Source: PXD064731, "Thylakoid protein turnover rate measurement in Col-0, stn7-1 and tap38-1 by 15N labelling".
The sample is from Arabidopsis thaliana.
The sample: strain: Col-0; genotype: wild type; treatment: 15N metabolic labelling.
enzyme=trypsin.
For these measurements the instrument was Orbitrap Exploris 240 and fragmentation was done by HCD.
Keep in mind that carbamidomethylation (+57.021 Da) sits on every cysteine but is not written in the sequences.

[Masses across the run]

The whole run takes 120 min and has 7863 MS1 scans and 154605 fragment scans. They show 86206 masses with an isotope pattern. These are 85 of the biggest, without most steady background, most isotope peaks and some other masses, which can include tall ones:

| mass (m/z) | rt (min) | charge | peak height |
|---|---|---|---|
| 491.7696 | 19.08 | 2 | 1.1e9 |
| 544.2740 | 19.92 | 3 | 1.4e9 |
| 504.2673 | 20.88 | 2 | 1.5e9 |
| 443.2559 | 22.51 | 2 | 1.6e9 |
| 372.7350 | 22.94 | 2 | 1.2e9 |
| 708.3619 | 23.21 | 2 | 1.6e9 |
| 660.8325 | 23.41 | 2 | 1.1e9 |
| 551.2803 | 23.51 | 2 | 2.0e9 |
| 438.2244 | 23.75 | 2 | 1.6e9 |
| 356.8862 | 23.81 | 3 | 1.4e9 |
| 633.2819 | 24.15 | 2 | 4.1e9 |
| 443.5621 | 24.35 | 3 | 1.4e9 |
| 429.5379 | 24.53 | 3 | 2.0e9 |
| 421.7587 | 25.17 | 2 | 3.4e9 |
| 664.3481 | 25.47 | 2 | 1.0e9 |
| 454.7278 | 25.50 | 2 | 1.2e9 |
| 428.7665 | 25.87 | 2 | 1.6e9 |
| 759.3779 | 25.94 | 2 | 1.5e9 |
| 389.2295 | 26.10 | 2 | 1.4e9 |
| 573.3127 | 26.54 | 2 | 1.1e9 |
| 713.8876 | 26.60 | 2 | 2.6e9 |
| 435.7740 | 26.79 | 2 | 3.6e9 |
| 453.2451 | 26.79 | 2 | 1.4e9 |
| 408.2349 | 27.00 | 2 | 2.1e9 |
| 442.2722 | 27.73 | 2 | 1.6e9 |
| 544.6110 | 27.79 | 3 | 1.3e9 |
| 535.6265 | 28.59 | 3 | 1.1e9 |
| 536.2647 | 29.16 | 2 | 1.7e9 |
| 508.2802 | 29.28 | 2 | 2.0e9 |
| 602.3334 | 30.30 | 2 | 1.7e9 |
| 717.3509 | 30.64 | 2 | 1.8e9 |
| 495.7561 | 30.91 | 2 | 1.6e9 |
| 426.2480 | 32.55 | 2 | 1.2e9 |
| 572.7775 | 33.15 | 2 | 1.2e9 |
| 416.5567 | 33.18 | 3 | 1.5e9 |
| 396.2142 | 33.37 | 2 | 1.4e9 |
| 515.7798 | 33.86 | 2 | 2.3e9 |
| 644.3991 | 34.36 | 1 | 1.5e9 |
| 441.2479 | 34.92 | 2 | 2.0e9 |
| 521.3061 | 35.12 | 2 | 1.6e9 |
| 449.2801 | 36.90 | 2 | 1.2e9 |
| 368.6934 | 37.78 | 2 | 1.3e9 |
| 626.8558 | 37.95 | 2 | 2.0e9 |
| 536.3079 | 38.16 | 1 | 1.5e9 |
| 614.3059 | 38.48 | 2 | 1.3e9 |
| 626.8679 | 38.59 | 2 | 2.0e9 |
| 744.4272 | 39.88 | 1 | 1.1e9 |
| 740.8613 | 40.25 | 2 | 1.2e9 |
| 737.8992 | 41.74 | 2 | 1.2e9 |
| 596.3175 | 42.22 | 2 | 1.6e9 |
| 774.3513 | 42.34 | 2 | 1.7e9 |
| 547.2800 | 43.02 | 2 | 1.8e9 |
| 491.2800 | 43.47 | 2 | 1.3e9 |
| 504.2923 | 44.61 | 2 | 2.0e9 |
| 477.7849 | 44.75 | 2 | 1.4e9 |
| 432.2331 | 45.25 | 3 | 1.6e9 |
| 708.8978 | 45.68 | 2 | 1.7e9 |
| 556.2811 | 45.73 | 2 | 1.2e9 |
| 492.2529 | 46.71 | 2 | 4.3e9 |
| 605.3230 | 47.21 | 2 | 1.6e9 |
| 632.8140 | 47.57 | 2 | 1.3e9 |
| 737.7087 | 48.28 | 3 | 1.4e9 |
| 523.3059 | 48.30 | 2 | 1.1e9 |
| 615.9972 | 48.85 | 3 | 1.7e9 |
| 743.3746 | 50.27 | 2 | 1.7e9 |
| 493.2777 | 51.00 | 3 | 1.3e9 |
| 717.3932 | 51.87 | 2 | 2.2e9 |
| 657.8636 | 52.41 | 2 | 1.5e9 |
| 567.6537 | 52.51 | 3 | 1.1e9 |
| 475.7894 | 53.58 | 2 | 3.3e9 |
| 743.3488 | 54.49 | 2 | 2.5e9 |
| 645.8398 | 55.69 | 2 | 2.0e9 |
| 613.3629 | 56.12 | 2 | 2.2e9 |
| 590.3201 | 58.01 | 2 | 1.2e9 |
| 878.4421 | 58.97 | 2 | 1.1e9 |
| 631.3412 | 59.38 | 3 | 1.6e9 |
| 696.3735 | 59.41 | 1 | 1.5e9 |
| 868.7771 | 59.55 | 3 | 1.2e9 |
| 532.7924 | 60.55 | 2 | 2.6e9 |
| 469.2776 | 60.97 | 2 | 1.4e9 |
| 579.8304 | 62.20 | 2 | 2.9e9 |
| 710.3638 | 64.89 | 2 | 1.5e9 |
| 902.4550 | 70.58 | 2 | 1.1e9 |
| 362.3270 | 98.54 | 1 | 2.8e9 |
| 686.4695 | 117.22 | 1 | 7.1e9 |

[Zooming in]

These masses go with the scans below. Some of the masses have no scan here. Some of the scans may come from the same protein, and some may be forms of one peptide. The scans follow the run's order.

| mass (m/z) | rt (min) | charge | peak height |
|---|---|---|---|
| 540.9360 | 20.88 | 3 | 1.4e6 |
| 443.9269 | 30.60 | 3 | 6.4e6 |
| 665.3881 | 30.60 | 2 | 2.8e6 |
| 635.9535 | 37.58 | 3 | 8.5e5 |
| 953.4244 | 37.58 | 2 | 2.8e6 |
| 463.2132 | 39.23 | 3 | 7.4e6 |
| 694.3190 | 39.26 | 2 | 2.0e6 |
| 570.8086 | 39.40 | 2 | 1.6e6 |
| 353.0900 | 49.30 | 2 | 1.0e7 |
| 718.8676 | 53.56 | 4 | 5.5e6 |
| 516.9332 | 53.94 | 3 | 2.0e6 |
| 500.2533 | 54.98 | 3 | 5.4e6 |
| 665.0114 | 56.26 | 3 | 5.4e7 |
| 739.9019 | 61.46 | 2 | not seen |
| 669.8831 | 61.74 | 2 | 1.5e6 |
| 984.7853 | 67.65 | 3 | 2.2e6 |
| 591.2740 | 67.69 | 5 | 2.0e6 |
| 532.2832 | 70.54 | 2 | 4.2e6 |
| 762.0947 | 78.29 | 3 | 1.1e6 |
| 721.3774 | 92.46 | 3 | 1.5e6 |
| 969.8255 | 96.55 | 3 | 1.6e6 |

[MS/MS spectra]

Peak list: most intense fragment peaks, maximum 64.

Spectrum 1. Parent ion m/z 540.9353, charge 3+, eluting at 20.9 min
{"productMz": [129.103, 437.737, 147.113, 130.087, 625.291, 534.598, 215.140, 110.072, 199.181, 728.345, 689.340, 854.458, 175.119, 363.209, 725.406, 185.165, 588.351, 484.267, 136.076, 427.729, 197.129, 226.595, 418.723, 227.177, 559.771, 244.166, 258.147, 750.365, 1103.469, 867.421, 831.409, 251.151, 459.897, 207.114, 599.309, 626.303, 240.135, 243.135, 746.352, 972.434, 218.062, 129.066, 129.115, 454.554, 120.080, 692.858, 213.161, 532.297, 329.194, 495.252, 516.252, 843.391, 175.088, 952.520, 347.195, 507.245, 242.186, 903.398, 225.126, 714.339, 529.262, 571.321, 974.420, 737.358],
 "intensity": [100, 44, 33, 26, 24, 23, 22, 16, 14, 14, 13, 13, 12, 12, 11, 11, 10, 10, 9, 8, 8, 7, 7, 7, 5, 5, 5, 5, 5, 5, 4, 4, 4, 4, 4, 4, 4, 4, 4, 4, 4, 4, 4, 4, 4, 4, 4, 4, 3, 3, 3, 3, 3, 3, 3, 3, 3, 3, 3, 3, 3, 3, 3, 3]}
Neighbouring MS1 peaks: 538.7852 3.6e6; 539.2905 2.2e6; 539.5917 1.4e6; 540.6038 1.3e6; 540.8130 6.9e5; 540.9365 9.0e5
Proposed peptide: ELKMEDERIEAEK picked at isotope +1
Certainty: 99%
Peak identities: 129.103 = y1-H2O; 129.115 = imm. R; 130.087 = y1-NH3; 147.113 = y1; 215.140 = a2; 225.126 = b2-H2O; 242.186 = int(LK); 243.135 = b2; 258.147 = y2-H2O; 347.195 = y3; 437.737 = y7++; 459.897 = y11+++; 484.267 = b4-H2O; 495.252 = y8++; 507.245 = b8-H2O++; 516.252 = b8++; 534.598 = prec-H2O+++; 559.771 = y9++; 625.291 = y10++; 689.340 = y11++; 728.345 = b12-H2O++; 737.358 = b12++; 746.352 = b6

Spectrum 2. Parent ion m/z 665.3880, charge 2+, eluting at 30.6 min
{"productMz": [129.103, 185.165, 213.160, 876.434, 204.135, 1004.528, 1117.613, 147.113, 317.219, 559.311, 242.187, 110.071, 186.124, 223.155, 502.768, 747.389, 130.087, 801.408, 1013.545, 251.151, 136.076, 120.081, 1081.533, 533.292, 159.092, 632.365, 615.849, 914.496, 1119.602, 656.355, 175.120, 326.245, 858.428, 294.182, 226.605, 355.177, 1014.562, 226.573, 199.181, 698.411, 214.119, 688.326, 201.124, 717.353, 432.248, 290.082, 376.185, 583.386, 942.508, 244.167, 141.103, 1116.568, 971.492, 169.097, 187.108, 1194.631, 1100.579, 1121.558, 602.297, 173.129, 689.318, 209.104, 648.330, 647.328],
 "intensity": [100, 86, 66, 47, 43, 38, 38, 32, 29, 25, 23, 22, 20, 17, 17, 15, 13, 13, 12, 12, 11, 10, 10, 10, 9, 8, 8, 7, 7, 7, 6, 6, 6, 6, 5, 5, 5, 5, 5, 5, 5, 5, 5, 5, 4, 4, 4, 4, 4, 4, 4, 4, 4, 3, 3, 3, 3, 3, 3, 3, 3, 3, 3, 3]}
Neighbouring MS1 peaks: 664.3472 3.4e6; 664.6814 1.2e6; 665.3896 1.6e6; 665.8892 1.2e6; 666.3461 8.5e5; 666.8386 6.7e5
Proposed peptide: VILKEDVTDLGK
Certainty: 99%
Peak identities: 129.103 = y1-H2O; 130.087 = y1-NH3; 147.113 = y1; 173.129 = int(VT-CO); 185.165 = a2; 186.124 = y2-H2O; 187.108 = y2-NH3; 201.124 = int(VT); 204.135 = y2; 213.160 = b2; 242.187 = int(LK); 317.219 = y3; 326.245 = b3; 432.248 = y4; 502.768 = y9++; 533.292 = y5; 559.311 = y10++; 583.386 = b5; 615.849 = y11++; 632.365 = y6; 698.411 = b6; 747.389 = y7; 858.428 = y8-H2O; 876.434 = y8; 1004.528 = y9; 1013.545 = b9; 1100.579 = y10-NH3; 1117.613 = y10

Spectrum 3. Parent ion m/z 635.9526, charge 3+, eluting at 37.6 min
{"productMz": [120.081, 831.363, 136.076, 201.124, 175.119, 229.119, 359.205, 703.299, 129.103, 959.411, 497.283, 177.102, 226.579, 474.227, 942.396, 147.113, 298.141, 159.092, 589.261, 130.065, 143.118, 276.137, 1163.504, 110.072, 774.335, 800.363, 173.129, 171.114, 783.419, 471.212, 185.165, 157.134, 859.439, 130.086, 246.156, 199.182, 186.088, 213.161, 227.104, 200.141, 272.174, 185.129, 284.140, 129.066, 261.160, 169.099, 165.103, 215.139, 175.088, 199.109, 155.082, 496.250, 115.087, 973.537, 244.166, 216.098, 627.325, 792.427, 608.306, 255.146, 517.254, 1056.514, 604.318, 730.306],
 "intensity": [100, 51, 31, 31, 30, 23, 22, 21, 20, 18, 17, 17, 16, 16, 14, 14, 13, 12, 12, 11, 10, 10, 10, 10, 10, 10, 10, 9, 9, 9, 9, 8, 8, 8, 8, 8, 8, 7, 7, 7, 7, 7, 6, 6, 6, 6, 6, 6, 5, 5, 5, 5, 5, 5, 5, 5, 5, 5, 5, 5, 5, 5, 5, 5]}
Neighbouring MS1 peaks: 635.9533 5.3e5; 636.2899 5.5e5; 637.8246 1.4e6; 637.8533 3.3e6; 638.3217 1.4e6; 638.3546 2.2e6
Proposed peptide: VESSGPWGFQGANDDSPR
Certainty: 99%
Peak identities: 120.081 = imm. F; 129.066 = int(GA); 155.082 = int(GP); 159.092 = imm. W; 175.119 = y1; 186.088 = int(QG); 201.124 = a2; 229.119 = b2; 255.146 = y2-NH3; 272.174 = y2; 276.137 = int(FQ); 284.140 = int(PW); 298.141 = b3-H2O; 359.205 = y3; 471.212 = y9-H2O++; 474.227 = y4; 589.261 = y5; 703.299 = y6; 774.335 = y7; 800.363 = b8; 831.363 = y8; 942.396 = y9-NH3; 959.411 = y9; 1163.504 = y11

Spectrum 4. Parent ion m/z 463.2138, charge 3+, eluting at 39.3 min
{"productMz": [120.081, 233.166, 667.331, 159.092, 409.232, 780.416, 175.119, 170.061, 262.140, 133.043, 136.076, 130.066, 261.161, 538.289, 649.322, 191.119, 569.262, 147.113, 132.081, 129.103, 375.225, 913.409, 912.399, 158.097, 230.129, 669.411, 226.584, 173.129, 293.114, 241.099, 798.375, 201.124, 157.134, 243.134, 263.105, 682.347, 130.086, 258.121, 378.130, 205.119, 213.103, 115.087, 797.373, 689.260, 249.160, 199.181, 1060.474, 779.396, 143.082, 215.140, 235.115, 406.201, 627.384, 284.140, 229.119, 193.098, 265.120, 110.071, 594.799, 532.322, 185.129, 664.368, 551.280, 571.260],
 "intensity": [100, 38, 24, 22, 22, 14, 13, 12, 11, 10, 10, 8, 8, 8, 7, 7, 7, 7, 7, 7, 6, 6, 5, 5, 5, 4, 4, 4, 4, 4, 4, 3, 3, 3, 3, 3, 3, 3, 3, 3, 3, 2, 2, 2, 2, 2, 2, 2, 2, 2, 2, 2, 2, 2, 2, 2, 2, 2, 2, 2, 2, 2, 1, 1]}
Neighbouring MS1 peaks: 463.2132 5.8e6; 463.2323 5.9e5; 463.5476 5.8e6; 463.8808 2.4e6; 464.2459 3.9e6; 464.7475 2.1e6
Proposed peptide: WAAFDDLCPHR
Certainty: 99%
Peak identities: 110.071 = imm. H; 115.087 = int(AA-CO); 120.081 = imm. F; 133.043 = imm. C(cam); 143.082 = int(AA); 159.092 = imm. W; 175.119 = y1; 201.124 = int(DL-CO); 205.119 = y3++; 229.119 = int(DL); 230.129 = a2; 258.121 = b2; 263.105 = int(FD); 378.130 = int(FDD); 409.232 = y3; 569.262 = y4; 682.347 = y5; 797.373 = y6; 912.399 = y7

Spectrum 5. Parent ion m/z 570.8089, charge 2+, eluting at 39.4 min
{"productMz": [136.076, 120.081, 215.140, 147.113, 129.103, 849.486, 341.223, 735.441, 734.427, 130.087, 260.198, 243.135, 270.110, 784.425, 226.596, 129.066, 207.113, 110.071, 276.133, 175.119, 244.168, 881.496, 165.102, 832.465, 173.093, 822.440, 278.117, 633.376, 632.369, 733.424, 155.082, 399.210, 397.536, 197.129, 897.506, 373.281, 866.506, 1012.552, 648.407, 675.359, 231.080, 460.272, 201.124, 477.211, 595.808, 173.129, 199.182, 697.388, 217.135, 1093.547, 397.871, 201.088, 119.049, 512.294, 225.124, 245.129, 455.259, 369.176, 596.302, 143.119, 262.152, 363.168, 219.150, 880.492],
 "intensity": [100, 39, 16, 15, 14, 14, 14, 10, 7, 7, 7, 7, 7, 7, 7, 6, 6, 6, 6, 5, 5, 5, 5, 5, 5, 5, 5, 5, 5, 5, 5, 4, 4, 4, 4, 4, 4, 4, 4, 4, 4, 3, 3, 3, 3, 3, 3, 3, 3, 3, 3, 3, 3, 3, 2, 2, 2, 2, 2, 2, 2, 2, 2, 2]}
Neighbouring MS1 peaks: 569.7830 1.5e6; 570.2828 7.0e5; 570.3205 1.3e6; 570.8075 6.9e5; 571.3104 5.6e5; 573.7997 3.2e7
Proposed peptide: GAYNSFQILK
Certainty: 99%
Peak identities: 120.081 = imm. F; 129.066 = b2; 129.103 = y1-H2O; 130.087 = y1-NH3; 136.076 = imm. Y; 147.113 = y1; 260.198 = y2; 276.133 = int(FQ); 278.117 = int(YN); 363.168 = int(SFQ); 373.281 = y3; 477.211 = int(NSFQ); 648.407 = y5; 735.441 = y6; 832.465 = y7-NH3; 849.486 = y7; 1012.552 = y8
Another precursor seems to contribute: ELLSELNPPK [z=2] - 243.135 = b2; 244.168 = y2; 455.259 = y4; 697.388 = y6; 784.425 = y7; 897.506 = y8

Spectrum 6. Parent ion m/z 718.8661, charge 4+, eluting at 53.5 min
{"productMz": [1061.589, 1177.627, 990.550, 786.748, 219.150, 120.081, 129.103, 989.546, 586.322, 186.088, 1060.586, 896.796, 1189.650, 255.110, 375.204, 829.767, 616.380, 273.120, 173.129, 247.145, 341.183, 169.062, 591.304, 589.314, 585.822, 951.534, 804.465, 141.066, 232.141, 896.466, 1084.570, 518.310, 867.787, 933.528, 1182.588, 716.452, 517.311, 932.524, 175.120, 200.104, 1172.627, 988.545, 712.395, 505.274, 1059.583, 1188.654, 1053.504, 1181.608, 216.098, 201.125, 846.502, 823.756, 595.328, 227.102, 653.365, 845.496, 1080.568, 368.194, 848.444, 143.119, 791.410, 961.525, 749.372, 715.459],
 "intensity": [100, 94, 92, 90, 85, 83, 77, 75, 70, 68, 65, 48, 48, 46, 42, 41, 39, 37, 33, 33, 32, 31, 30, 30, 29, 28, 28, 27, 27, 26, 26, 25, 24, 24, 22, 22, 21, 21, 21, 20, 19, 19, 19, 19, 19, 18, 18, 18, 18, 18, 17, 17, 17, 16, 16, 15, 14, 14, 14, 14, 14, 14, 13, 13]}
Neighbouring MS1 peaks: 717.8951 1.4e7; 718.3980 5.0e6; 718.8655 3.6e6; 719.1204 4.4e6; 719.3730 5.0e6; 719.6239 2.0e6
Proposed peptide: ANSIEPPRLPDDFDKPEFSTVTIQR
Certainty: 99%
Peak identities: 120.081 = imm. F; 169.062 = b2-NH3; 175.120 = y1; 186.088 = b2; 255.110 = b3-H2O; 273.120 = b3; 341.183 = int(DKP); 368.194 = b4-H2O; 517.311 = y4; 589.314 = y10++; 616.380 = y5; 653.365 = y11++; 786.748 = y20+++; 804.465 = y7; 829.767 = y21+++; 896.466 = y23+++; 896.796 = y23+++ M+1; 933.528 = y8-H2O; 951.534 = y8; 961.525 = b9-NH3; 1080.568 = y9; 1177.627 = y10

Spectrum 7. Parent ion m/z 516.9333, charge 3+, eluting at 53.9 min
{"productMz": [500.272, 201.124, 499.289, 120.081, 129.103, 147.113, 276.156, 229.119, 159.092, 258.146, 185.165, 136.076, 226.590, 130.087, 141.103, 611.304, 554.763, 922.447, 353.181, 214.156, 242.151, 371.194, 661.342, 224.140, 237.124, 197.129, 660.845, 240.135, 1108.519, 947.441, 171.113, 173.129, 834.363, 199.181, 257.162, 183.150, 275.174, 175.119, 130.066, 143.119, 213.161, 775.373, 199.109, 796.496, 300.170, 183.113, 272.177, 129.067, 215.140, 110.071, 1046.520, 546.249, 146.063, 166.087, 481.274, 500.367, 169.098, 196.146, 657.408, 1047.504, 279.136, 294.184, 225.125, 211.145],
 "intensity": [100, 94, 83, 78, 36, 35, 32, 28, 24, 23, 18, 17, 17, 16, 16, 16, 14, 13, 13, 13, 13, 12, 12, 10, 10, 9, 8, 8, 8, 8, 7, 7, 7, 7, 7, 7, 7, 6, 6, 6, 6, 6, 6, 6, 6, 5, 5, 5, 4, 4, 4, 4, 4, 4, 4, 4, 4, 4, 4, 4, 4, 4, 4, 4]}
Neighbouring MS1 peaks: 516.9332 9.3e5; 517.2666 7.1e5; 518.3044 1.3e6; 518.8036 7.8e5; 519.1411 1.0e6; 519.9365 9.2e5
Proposed peptide: DLVLWFDRNDQK
Certainty: 99%
Peak identities: 120.081 = imm. F; 129.103 = y1-H2O; 130.087 = y1-NH3; 147.113 = y1; 159.092 = imm. W; 201.124 = a2; 229.119 = b2; 257.162 = y2-H2O; 258.146 = y2-NH3; 275.174 = y2; 546.249 = y8-NH3++; 554.763 = y8++; 611.304 = y9++; 660.845 = y10++; 661.342 = y10++ M+1; 775.373 = y6; 922.447 = y7; 1108.519 = y8

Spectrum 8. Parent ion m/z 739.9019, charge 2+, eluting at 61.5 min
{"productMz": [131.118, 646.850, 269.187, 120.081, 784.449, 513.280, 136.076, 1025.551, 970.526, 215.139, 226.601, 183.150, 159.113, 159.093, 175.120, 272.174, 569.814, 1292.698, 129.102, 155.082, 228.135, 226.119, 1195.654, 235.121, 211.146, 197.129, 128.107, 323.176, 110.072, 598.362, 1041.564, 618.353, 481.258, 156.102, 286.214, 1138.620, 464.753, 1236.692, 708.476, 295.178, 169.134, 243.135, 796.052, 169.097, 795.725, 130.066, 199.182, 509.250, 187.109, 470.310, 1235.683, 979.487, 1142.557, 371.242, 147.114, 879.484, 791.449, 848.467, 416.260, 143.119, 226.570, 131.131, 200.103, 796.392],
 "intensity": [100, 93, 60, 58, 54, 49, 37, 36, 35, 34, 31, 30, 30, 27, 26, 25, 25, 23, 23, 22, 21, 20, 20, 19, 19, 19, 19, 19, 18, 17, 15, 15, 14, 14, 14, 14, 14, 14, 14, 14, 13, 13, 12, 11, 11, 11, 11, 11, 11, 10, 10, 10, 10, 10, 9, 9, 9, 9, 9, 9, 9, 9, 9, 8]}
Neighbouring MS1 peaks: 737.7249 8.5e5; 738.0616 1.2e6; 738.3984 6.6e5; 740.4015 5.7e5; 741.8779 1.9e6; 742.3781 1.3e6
Proposed peptide: SVPGPAWWQVVPR
Certainty: 99%
Peak identities: 159.093 = imm. W; 159.113 = a2; 169.097 = b2-H2O; 175.120 = y1; 187.109 = b2; 226.119 = int(GPA); 272.174 = y2; 323.176 = b4-H2O; 371.242 = y3; 470.310 = y4; 509.250 = int(PGPAW); 513.280 = int(WQVV); 569.814 = y9++; 646.850 = y11++; 784.449 = y6; 970.526 = y7; 1041.564 = y8; 1138.620 = y9; 1195.654 = y10; 1292.698 = y11

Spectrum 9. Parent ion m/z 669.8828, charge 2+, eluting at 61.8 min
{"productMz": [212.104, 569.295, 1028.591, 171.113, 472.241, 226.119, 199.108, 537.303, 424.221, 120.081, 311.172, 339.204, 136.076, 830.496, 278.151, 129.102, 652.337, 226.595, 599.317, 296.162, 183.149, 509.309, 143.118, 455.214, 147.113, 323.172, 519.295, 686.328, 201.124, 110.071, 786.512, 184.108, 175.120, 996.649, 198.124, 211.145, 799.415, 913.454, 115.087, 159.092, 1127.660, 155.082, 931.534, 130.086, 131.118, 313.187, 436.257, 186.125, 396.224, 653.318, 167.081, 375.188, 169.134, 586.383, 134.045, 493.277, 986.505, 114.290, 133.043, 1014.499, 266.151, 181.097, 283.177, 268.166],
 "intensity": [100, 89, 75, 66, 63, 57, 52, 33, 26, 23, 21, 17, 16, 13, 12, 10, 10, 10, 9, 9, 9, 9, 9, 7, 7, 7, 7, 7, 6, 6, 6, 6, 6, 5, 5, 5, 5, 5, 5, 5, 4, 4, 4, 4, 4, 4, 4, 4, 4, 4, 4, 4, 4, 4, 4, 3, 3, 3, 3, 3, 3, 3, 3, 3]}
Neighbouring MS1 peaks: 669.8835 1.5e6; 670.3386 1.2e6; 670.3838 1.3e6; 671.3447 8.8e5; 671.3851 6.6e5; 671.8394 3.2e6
Proposed peptide: PNVPTPFQLLGR
Certainty: 70%
Runners-up: something else (30%)
Peak identities: 120.081 = imm. F; 175.120 = y1; 184.108 = a2; 212.104 = b2; 278.151 = int(PTP-H2O); 283.177 = a3; 296.162 = int(PTP); 311.172 = b3; 830.496 = y7; 931.534 = y8; 1028.591 = y9; 1127.660 = y10

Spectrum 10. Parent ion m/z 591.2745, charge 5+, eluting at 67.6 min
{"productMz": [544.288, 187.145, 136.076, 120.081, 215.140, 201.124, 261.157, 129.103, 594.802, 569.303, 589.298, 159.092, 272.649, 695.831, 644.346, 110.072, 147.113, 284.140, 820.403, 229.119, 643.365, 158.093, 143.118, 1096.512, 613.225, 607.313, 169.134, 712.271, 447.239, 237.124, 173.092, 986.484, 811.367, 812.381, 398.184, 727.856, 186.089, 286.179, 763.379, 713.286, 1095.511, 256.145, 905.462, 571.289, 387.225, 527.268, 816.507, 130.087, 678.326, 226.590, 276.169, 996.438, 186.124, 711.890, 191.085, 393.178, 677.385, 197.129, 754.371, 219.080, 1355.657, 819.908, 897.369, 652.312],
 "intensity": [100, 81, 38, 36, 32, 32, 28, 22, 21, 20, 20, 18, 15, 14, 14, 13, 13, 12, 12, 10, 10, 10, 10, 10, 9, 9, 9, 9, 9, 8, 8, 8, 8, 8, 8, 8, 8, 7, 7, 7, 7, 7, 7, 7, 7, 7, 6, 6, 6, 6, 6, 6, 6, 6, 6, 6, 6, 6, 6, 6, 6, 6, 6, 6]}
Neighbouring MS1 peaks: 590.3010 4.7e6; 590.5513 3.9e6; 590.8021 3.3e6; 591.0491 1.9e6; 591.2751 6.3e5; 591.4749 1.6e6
Proposed peptide: DLFYGYDTLMENVSDPSHIDFAHHK picked at isotope +1
Certainty: 80%
Runners-up: DLFYGYDTLMEN(+0.98)VSDPSHIDFAHHK (5%)
A deamidated peptide is hard to tell from a heavier isotope of the unmodified one.
Peak identities, assuming the first: 110.072 = imm. H; 120.081 = imm. F; 129.103 = y1-H2O; 130.087 = y1-NH3; 136.076 = imm. Y; 147.113 = y1; 201.124 = a2; 229.119 = b2; 594.802 = y10++; 652.312 = y11++; 695.831 = y12++; 754.371 = y6

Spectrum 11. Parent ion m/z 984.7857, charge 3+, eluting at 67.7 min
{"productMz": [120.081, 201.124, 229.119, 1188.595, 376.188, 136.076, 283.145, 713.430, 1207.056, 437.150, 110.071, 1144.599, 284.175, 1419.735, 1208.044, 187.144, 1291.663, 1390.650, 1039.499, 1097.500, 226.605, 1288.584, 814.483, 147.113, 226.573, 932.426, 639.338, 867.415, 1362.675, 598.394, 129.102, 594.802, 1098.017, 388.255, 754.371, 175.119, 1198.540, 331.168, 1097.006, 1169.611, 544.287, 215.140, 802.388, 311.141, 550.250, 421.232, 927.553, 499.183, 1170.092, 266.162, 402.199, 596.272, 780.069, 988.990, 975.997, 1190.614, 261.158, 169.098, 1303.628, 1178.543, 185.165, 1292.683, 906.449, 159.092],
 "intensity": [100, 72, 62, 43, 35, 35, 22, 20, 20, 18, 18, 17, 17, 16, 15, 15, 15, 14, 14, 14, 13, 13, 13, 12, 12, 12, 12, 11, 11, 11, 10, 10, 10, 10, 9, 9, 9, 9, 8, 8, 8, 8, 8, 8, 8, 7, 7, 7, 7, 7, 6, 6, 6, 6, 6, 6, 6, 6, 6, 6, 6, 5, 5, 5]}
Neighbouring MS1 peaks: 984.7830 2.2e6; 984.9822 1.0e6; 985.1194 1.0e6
Proposed peptide: DLFYGYDTLMENVSDPSHIDFAHHK picked at isotope +1
Certainty: 99%
Peak identities: 110.071 = imm. H; 120.081 = imm. F; 129.102 = y1-H2O; 136.076 = imm. Y; 147.113 = y1; 187.144 = int(TL-CO); 201.124 = a2; 215.140 = int(TL); 229.119 = b2; 266.162 = y2-H2O; 283.145 = int(FY-CO); 284.175 = y2; 311.141 = int(FY); 376.188 = b3; 421.232 = y3; 499.183 = int(YGYD); 594.802 = y10++; 596.272 = b5; 639.338 = y5; 754.371 = y6; 802.388 = y14++; 932.426 = y16++; 1039.499 = y18++; 1097.006 = y19++; 1097.500 = y19++ M+1; 1178.543 = y20++; 1188.595 = y10; 1198.540 = y21-NH3++; 1207.056 = y21++; 1288.584 = y22++; 1303.628 = y11; 1390.650 = y12

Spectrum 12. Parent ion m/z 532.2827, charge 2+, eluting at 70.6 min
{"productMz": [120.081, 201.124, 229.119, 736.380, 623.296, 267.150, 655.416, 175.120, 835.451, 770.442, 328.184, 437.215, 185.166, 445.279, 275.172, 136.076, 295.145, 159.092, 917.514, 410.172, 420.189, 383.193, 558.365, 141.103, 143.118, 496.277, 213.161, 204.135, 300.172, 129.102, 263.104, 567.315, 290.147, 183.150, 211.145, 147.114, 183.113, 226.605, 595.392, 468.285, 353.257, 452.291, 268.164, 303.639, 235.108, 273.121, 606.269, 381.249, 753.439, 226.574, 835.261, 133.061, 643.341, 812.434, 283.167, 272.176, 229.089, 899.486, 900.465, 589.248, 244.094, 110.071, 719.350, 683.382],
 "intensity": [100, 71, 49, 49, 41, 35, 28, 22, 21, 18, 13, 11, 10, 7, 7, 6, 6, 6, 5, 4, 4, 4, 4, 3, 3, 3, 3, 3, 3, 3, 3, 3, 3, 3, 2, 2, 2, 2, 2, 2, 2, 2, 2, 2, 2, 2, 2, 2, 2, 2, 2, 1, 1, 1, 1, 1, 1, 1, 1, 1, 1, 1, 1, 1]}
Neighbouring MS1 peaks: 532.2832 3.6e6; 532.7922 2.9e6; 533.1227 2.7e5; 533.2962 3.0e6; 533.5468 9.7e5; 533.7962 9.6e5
Against scan 7, the neutral mass is about 485.23 Da lighter. Shared peaks include scan 7's b2. Shifted by that mass: that scan's y6 to 290.147 (y2 here), y7 to 437.215 (y3 here), y8 to 623.296 (y4 here).
Proposed peptide: DLVLWFDR
Certainty: 99%
Peak identities: 120.081 = imm. F; 159.092 = imm. W; 175.120 = y1; 185.166 = int(LV-CO); 201.124 = a2; 213.161 = int(LV); 229.119 = b2; 235.108 = int(FD-CO); 263.104 = int(FD); 272.176 = int(LW-CO); 273.121 = y2-NH3; 290.147 = y2; 300.172 = int(LW); 303.639 = y4-NH3++; 328.184 = b3; 420.189 = y3-NH3; 437.215 = y3; 606.269 = y4-NH3; 623.296 = y4; 719.350 = y5-NH3; 736.380 = y5; 835.451 = y6
Another precursor seems to contribute: FFDPLGLAGK [z=2] - 147.114 = y1; 204.135 = y2; 275.172 = y3; 295.145 = b2; 410.172 = b3; 445.279 = y5; 558.365 = y6; 655.416 = y7; 770.442 = y8; 917.514 = y9

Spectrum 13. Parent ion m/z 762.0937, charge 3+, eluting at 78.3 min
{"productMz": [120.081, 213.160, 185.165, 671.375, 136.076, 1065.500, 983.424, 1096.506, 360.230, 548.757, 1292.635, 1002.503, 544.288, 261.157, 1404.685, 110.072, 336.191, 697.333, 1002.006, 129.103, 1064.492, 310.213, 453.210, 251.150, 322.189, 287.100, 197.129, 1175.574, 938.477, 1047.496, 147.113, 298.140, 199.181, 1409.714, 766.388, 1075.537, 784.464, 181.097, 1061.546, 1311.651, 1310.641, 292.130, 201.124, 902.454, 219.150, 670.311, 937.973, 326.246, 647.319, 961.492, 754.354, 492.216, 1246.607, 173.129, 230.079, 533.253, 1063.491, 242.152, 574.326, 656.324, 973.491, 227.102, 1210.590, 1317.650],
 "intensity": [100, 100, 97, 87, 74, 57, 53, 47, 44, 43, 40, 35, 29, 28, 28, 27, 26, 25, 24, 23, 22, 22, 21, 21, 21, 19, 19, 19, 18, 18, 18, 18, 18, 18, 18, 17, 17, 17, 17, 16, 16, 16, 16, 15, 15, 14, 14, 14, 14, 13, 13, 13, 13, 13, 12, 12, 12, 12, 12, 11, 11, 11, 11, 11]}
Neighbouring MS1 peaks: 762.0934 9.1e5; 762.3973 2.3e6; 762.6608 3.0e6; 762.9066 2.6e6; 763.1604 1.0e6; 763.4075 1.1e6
Proposed peptide: LVLAGLSLISAASAYALHEQEK
Certainty: 90%
Peak identities: 110.072 = imm. H; 129.103 = y1-H2O; 136.076 = imm. Y; 147.113 = y1; 185.165 = a2; 213.160 = b2; 242.152 = int(LAG); 322.189 = int(ALH); 326.246 = b3; 533.253 = y4; 670.311 = y5; 1175.574 = y10; 1246.607 = y11; 1317.650 = y12; 1404.685 = y13

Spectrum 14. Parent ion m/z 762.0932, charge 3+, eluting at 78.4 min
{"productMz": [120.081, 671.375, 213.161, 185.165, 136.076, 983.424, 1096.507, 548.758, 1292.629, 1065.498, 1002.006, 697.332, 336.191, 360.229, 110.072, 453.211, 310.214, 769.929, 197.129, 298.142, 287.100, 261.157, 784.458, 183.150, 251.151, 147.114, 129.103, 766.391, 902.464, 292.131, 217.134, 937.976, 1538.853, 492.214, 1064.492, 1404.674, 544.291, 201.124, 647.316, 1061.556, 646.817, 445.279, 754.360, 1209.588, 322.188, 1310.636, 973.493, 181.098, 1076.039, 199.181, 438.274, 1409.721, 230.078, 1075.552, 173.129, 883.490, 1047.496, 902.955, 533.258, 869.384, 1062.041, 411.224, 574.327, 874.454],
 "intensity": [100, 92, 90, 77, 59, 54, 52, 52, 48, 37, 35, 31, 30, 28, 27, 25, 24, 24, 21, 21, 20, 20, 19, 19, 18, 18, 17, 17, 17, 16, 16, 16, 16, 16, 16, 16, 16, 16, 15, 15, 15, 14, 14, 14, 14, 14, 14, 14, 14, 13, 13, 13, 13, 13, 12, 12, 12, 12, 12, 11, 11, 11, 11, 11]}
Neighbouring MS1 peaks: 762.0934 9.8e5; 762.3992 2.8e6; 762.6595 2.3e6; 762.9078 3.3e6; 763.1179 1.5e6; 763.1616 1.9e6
The same precursor as scan 13 and at about the same time. The peaks in common include that scan's b2, y1, y4 and y13.
Proposed peptide: LVLAGLSLISAASAYALHEQEK
Certainty: 60%
Runners-up: something else (40%)
Peak identities: 110.072 = imm. H; 129.103 = y1-H2O; 136.076 = imm. Y; 147.114 = y1; 185.165 = a2; 213.161 = b2; 533.258 = y4; 1404.674 = y13

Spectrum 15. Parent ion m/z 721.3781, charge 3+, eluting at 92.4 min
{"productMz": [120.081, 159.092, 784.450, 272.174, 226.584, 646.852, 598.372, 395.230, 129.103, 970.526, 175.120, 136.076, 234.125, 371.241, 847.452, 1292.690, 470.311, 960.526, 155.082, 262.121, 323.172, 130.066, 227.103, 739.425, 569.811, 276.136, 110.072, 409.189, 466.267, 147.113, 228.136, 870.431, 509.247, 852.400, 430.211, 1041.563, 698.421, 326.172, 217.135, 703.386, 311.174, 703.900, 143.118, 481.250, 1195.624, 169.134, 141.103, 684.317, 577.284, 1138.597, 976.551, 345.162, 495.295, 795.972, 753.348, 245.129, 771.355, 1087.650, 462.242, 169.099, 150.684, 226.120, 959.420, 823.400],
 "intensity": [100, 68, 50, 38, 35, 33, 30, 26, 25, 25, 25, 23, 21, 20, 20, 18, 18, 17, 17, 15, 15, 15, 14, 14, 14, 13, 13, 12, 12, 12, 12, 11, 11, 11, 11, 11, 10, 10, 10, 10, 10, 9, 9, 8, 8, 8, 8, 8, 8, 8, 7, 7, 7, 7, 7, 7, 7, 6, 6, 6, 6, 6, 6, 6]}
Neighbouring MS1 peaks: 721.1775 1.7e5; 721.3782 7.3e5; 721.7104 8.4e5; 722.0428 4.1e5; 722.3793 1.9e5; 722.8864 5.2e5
Against scan 8, this peptide measures about 683.32 Da heavier. The peaks in common include that scan's y4, y6, y7, y8, y9, y9++, y11 and y11++. Moved by the same mass: that scan's b2 to 870.431 (b7 here).
Proposed peptide: NFFQFSVPGPAWWQVVPR
Certainty: 99%
Peak identities: 120.081 = imm. F; 141.103 = int(PA-CO); 155.082 = int(PG); 159.092 = imm. W; 169.099 = int(PA); 175.120 = y1; 226.120 = int(GPA); 228.136 = int(QV); 234.125 = a2; 262.121 = b2; 272.174 = y2; 276.136 = int(FQ); 323.172 = int(PGPA); 371.241 = y3; 409.189 = b3; 470.311 = y4; 569.811 = y9++; 598.372 = y5; 646.852 = y11++; 684.317 = b5; 753.348 = b6-H2O; 771.355 = b6; 784.450 = y6; 852.400 = b7-H2O; 870.431 = b7; 970.526 = y7; 1041.563 = y8; 1138.597 = y9; 1195.624 = y10; 1292.690 = y11

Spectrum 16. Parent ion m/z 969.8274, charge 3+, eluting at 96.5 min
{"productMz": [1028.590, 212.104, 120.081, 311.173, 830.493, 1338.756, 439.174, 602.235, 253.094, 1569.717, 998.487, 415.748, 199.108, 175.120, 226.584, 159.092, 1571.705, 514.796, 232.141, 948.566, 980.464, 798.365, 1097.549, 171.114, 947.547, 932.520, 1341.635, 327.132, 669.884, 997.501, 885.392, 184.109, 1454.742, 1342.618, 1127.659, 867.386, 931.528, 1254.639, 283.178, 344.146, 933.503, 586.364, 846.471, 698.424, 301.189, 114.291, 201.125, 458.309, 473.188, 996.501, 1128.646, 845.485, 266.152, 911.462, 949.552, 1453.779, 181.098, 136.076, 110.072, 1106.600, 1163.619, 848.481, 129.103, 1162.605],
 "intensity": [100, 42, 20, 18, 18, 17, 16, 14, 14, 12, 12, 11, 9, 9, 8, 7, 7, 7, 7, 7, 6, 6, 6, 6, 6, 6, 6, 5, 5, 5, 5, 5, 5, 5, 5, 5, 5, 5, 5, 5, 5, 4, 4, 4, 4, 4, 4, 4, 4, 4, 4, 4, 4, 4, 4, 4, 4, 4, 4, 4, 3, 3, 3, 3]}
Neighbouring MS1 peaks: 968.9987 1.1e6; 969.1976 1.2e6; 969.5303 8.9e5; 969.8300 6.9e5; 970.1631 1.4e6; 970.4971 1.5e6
Proposed peptide: DHWYPVSLVEDLDPNVPTPFQLLGR
Certainty: 99%
Peak identities: 110.072 = imm. H; 120.081 = imm. F; 136.076 = imm. Y; 159.092 = imm. W; 171.114 = int(LG); 175.120 = y1; 181.098 = int(PT-H2O); 184.109 = int(PN-CO); 199.108 = int(PT); 201.125 = int(SL); 212.104 = int(PN); 232.141 = y2; 253.094 = b2; 311.173 = int(PNV); 327.132 = int(DPN); 344.146 = int(VED); 415.748 = y7++; 439.174 = b3; 458.309 = y4; 473.188 = int(EDLD); 514.796 = y9++; 586.364 = y5; 602.235 = b4; 669.884 = y12++; 798.365 = b6; 830.493 = y7; 867.386 = b7-H2O; 885.392 = b7; 931.528 = y8; 980.464 = b8-H2O; 998.487 = b8; 1028.590 = y9; 1097.549 = b9; 1127.659 = y10; 1338.756 = y12; 1341.635 = b11; 1453.779 = y13; 1569.717 = b13

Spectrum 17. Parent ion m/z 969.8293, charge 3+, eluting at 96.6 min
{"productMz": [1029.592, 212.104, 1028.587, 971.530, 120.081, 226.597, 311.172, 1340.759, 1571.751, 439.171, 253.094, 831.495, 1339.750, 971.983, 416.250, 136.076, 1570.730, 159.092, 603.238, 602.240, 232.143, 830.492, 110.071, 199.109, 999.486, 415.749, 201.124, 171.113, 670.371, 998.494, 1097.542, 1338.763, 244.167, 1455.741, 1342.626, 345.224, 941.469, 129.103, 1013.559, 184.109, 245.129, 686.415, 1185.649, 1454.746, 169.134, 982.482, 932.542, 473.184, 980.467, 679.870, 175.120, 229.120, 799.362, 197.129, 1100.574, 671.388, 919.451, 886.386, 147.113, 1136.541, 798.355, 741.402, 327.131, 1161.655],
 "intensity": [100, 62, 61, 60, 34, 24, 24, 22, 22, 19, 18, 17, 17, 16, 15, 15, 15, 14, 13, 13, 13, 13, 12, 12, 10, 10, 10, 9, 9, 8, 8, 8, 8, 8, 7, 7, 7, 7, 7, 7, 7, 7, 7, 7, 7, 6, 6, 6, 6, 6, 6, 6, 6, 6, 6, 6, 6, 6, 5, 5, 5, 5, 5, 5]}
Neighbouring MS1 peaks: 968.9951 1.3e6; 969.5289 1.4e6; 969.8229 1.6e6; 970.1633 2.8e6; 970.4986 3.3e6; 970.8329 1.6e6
Same precursor as scan 16 and at about the same time. The peaks in common include scan 16's b6, b9, y1, y2, y7, y7++, y9 and y12.
Proposed peptide: DHWYPVSLVEDLDPNVPTPFQLLGR
Certainty: 90%
Peak identities: 110.071 = imm. H; 120.081 = imm. F; 136.076 = imm. Y; 159.092 = imm. W; 175.120 = y1; 232.143 = y2; 253.094 = b2; 311.172 = int(PNV); 327.131 = int(DPN); 345.224 = y3; 415.749 = y7++; 439.171 = b3; 602.240 = b4; 798.355 = b6; 830.492 = y7; 980.467 = b8-H2O; 1028.587 = y9; 1097.542 = b9; 1338.763 = y12

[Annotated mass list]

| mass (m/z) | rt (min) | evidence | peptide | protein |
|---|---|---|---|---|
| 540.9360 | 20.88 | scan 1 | ELKMEDERIEAEK picked at isotope +1 | Large ribosomal subunit protein bL9c (A0A7G2EQ94) |
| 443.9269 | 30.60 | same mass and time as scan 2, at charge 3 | VILKEDVTDLGK | Large ribosomal subunit protein bL9c (A0A7G2EQ94) |
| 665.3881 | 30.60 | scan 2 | VILKEDVTDLGK | Large ribosomal subunit protein bL9c (A0A7G2EQ94) |
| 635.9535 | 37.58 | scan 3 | VESSGPWGFQGANDDSPR | Large ribosomal subunit protein bL9c (A0A7G2EQ94) |
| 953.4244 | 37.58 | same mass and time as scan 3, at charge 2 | VESSGPWGFQGANDDSPR | Large ribosomal subunit protein bL9c (A0A7G2EQ94) |
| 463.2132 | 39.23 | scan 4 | WAAFDDLCPHR | Large ribosomal subunit protein bL9c (A0A7G2EQ94) |
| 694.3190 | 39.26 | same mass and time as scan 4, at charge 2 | WAAFDDLCPHR | Large ribosomal subunit protein bL9c (A0A7G2EQ94) |
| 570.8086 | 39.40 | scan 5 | GAYNSFQILK | Large ribosomal subunit protein bL9c (A0A7G2EQ94) |
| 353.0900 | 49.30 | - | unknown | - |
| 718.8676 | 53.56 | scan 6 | ANSIEPPRLPDDFDKPEFSTVTIQR | Large ribosomal subunit protein bL9c (A0A7G2EQ94) |
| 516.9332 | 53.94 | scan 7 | DLVLWFDRNDQK | Large ribosomal subunit protein bL9c (A0A7G2EQ94) |
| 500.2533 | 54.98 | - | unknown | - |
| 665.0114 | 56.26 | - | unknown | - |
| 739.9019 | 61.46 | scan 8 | SVPGPAWWQVVPR | Large ribosomal subunit protein bL9c (A0A7G2EQ94) |
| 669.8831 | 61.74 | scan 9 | PNVPTPFQLLGR (uncertain) | Large ribosomal subunit protein bL9c (A0A7G2EQ94), if the peptide is right |
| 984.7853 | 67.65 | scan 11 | DLFYGYDTLMENVSDPSHIDFAHHK picked at isotope +1 | Large ribosomal subunit protein bL9c (A0A7G2EQ94) |
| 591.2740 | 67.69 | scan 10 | DLFYGYDTLMENVSDPSHIDFAHHK picked at isotope +1 (uncertain) | Large ribosomal subunit protein bL9c (A0A7G2EQ94) |
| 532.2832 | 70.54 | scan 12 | DLVLWFDR | Large ribosomal subunit protein bL9c (A0A7G2EQ94) |
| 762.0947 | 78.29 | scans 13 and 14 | LVLAGLSLISAASAYALHEQEK | Large ribosomal subunit protein bL9c (A0A7G2EQ94) |
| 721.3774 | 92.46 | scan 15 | NFFQFSVPGPAWWQVVPR | Large ribosomal subunit protein bL9c (A0A7G2EQ94) |
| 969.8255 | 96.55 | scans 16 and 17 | DHWYPVSLVEDLDPNVPTPFQLLGR | Large ribosomal subunit protein bL9c (A0A7G2EQ94) |

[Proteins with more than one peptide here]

- Scans 1, 2, 3, 4, 5, 6, 7, 8, 10, 11, 12, 13, 15, 16 and 17: 13 peptides of Large ribosomal subunit protein bL9c (AT9943_LOCUS12757, A0A7G2EQ94). These scans cover residues 393-440, 517-566, 581-598, 652-669, 777-786, 810-831, 876-887 and 919-931 of its 1021 residues. Scans 9 and 14 may belong here too.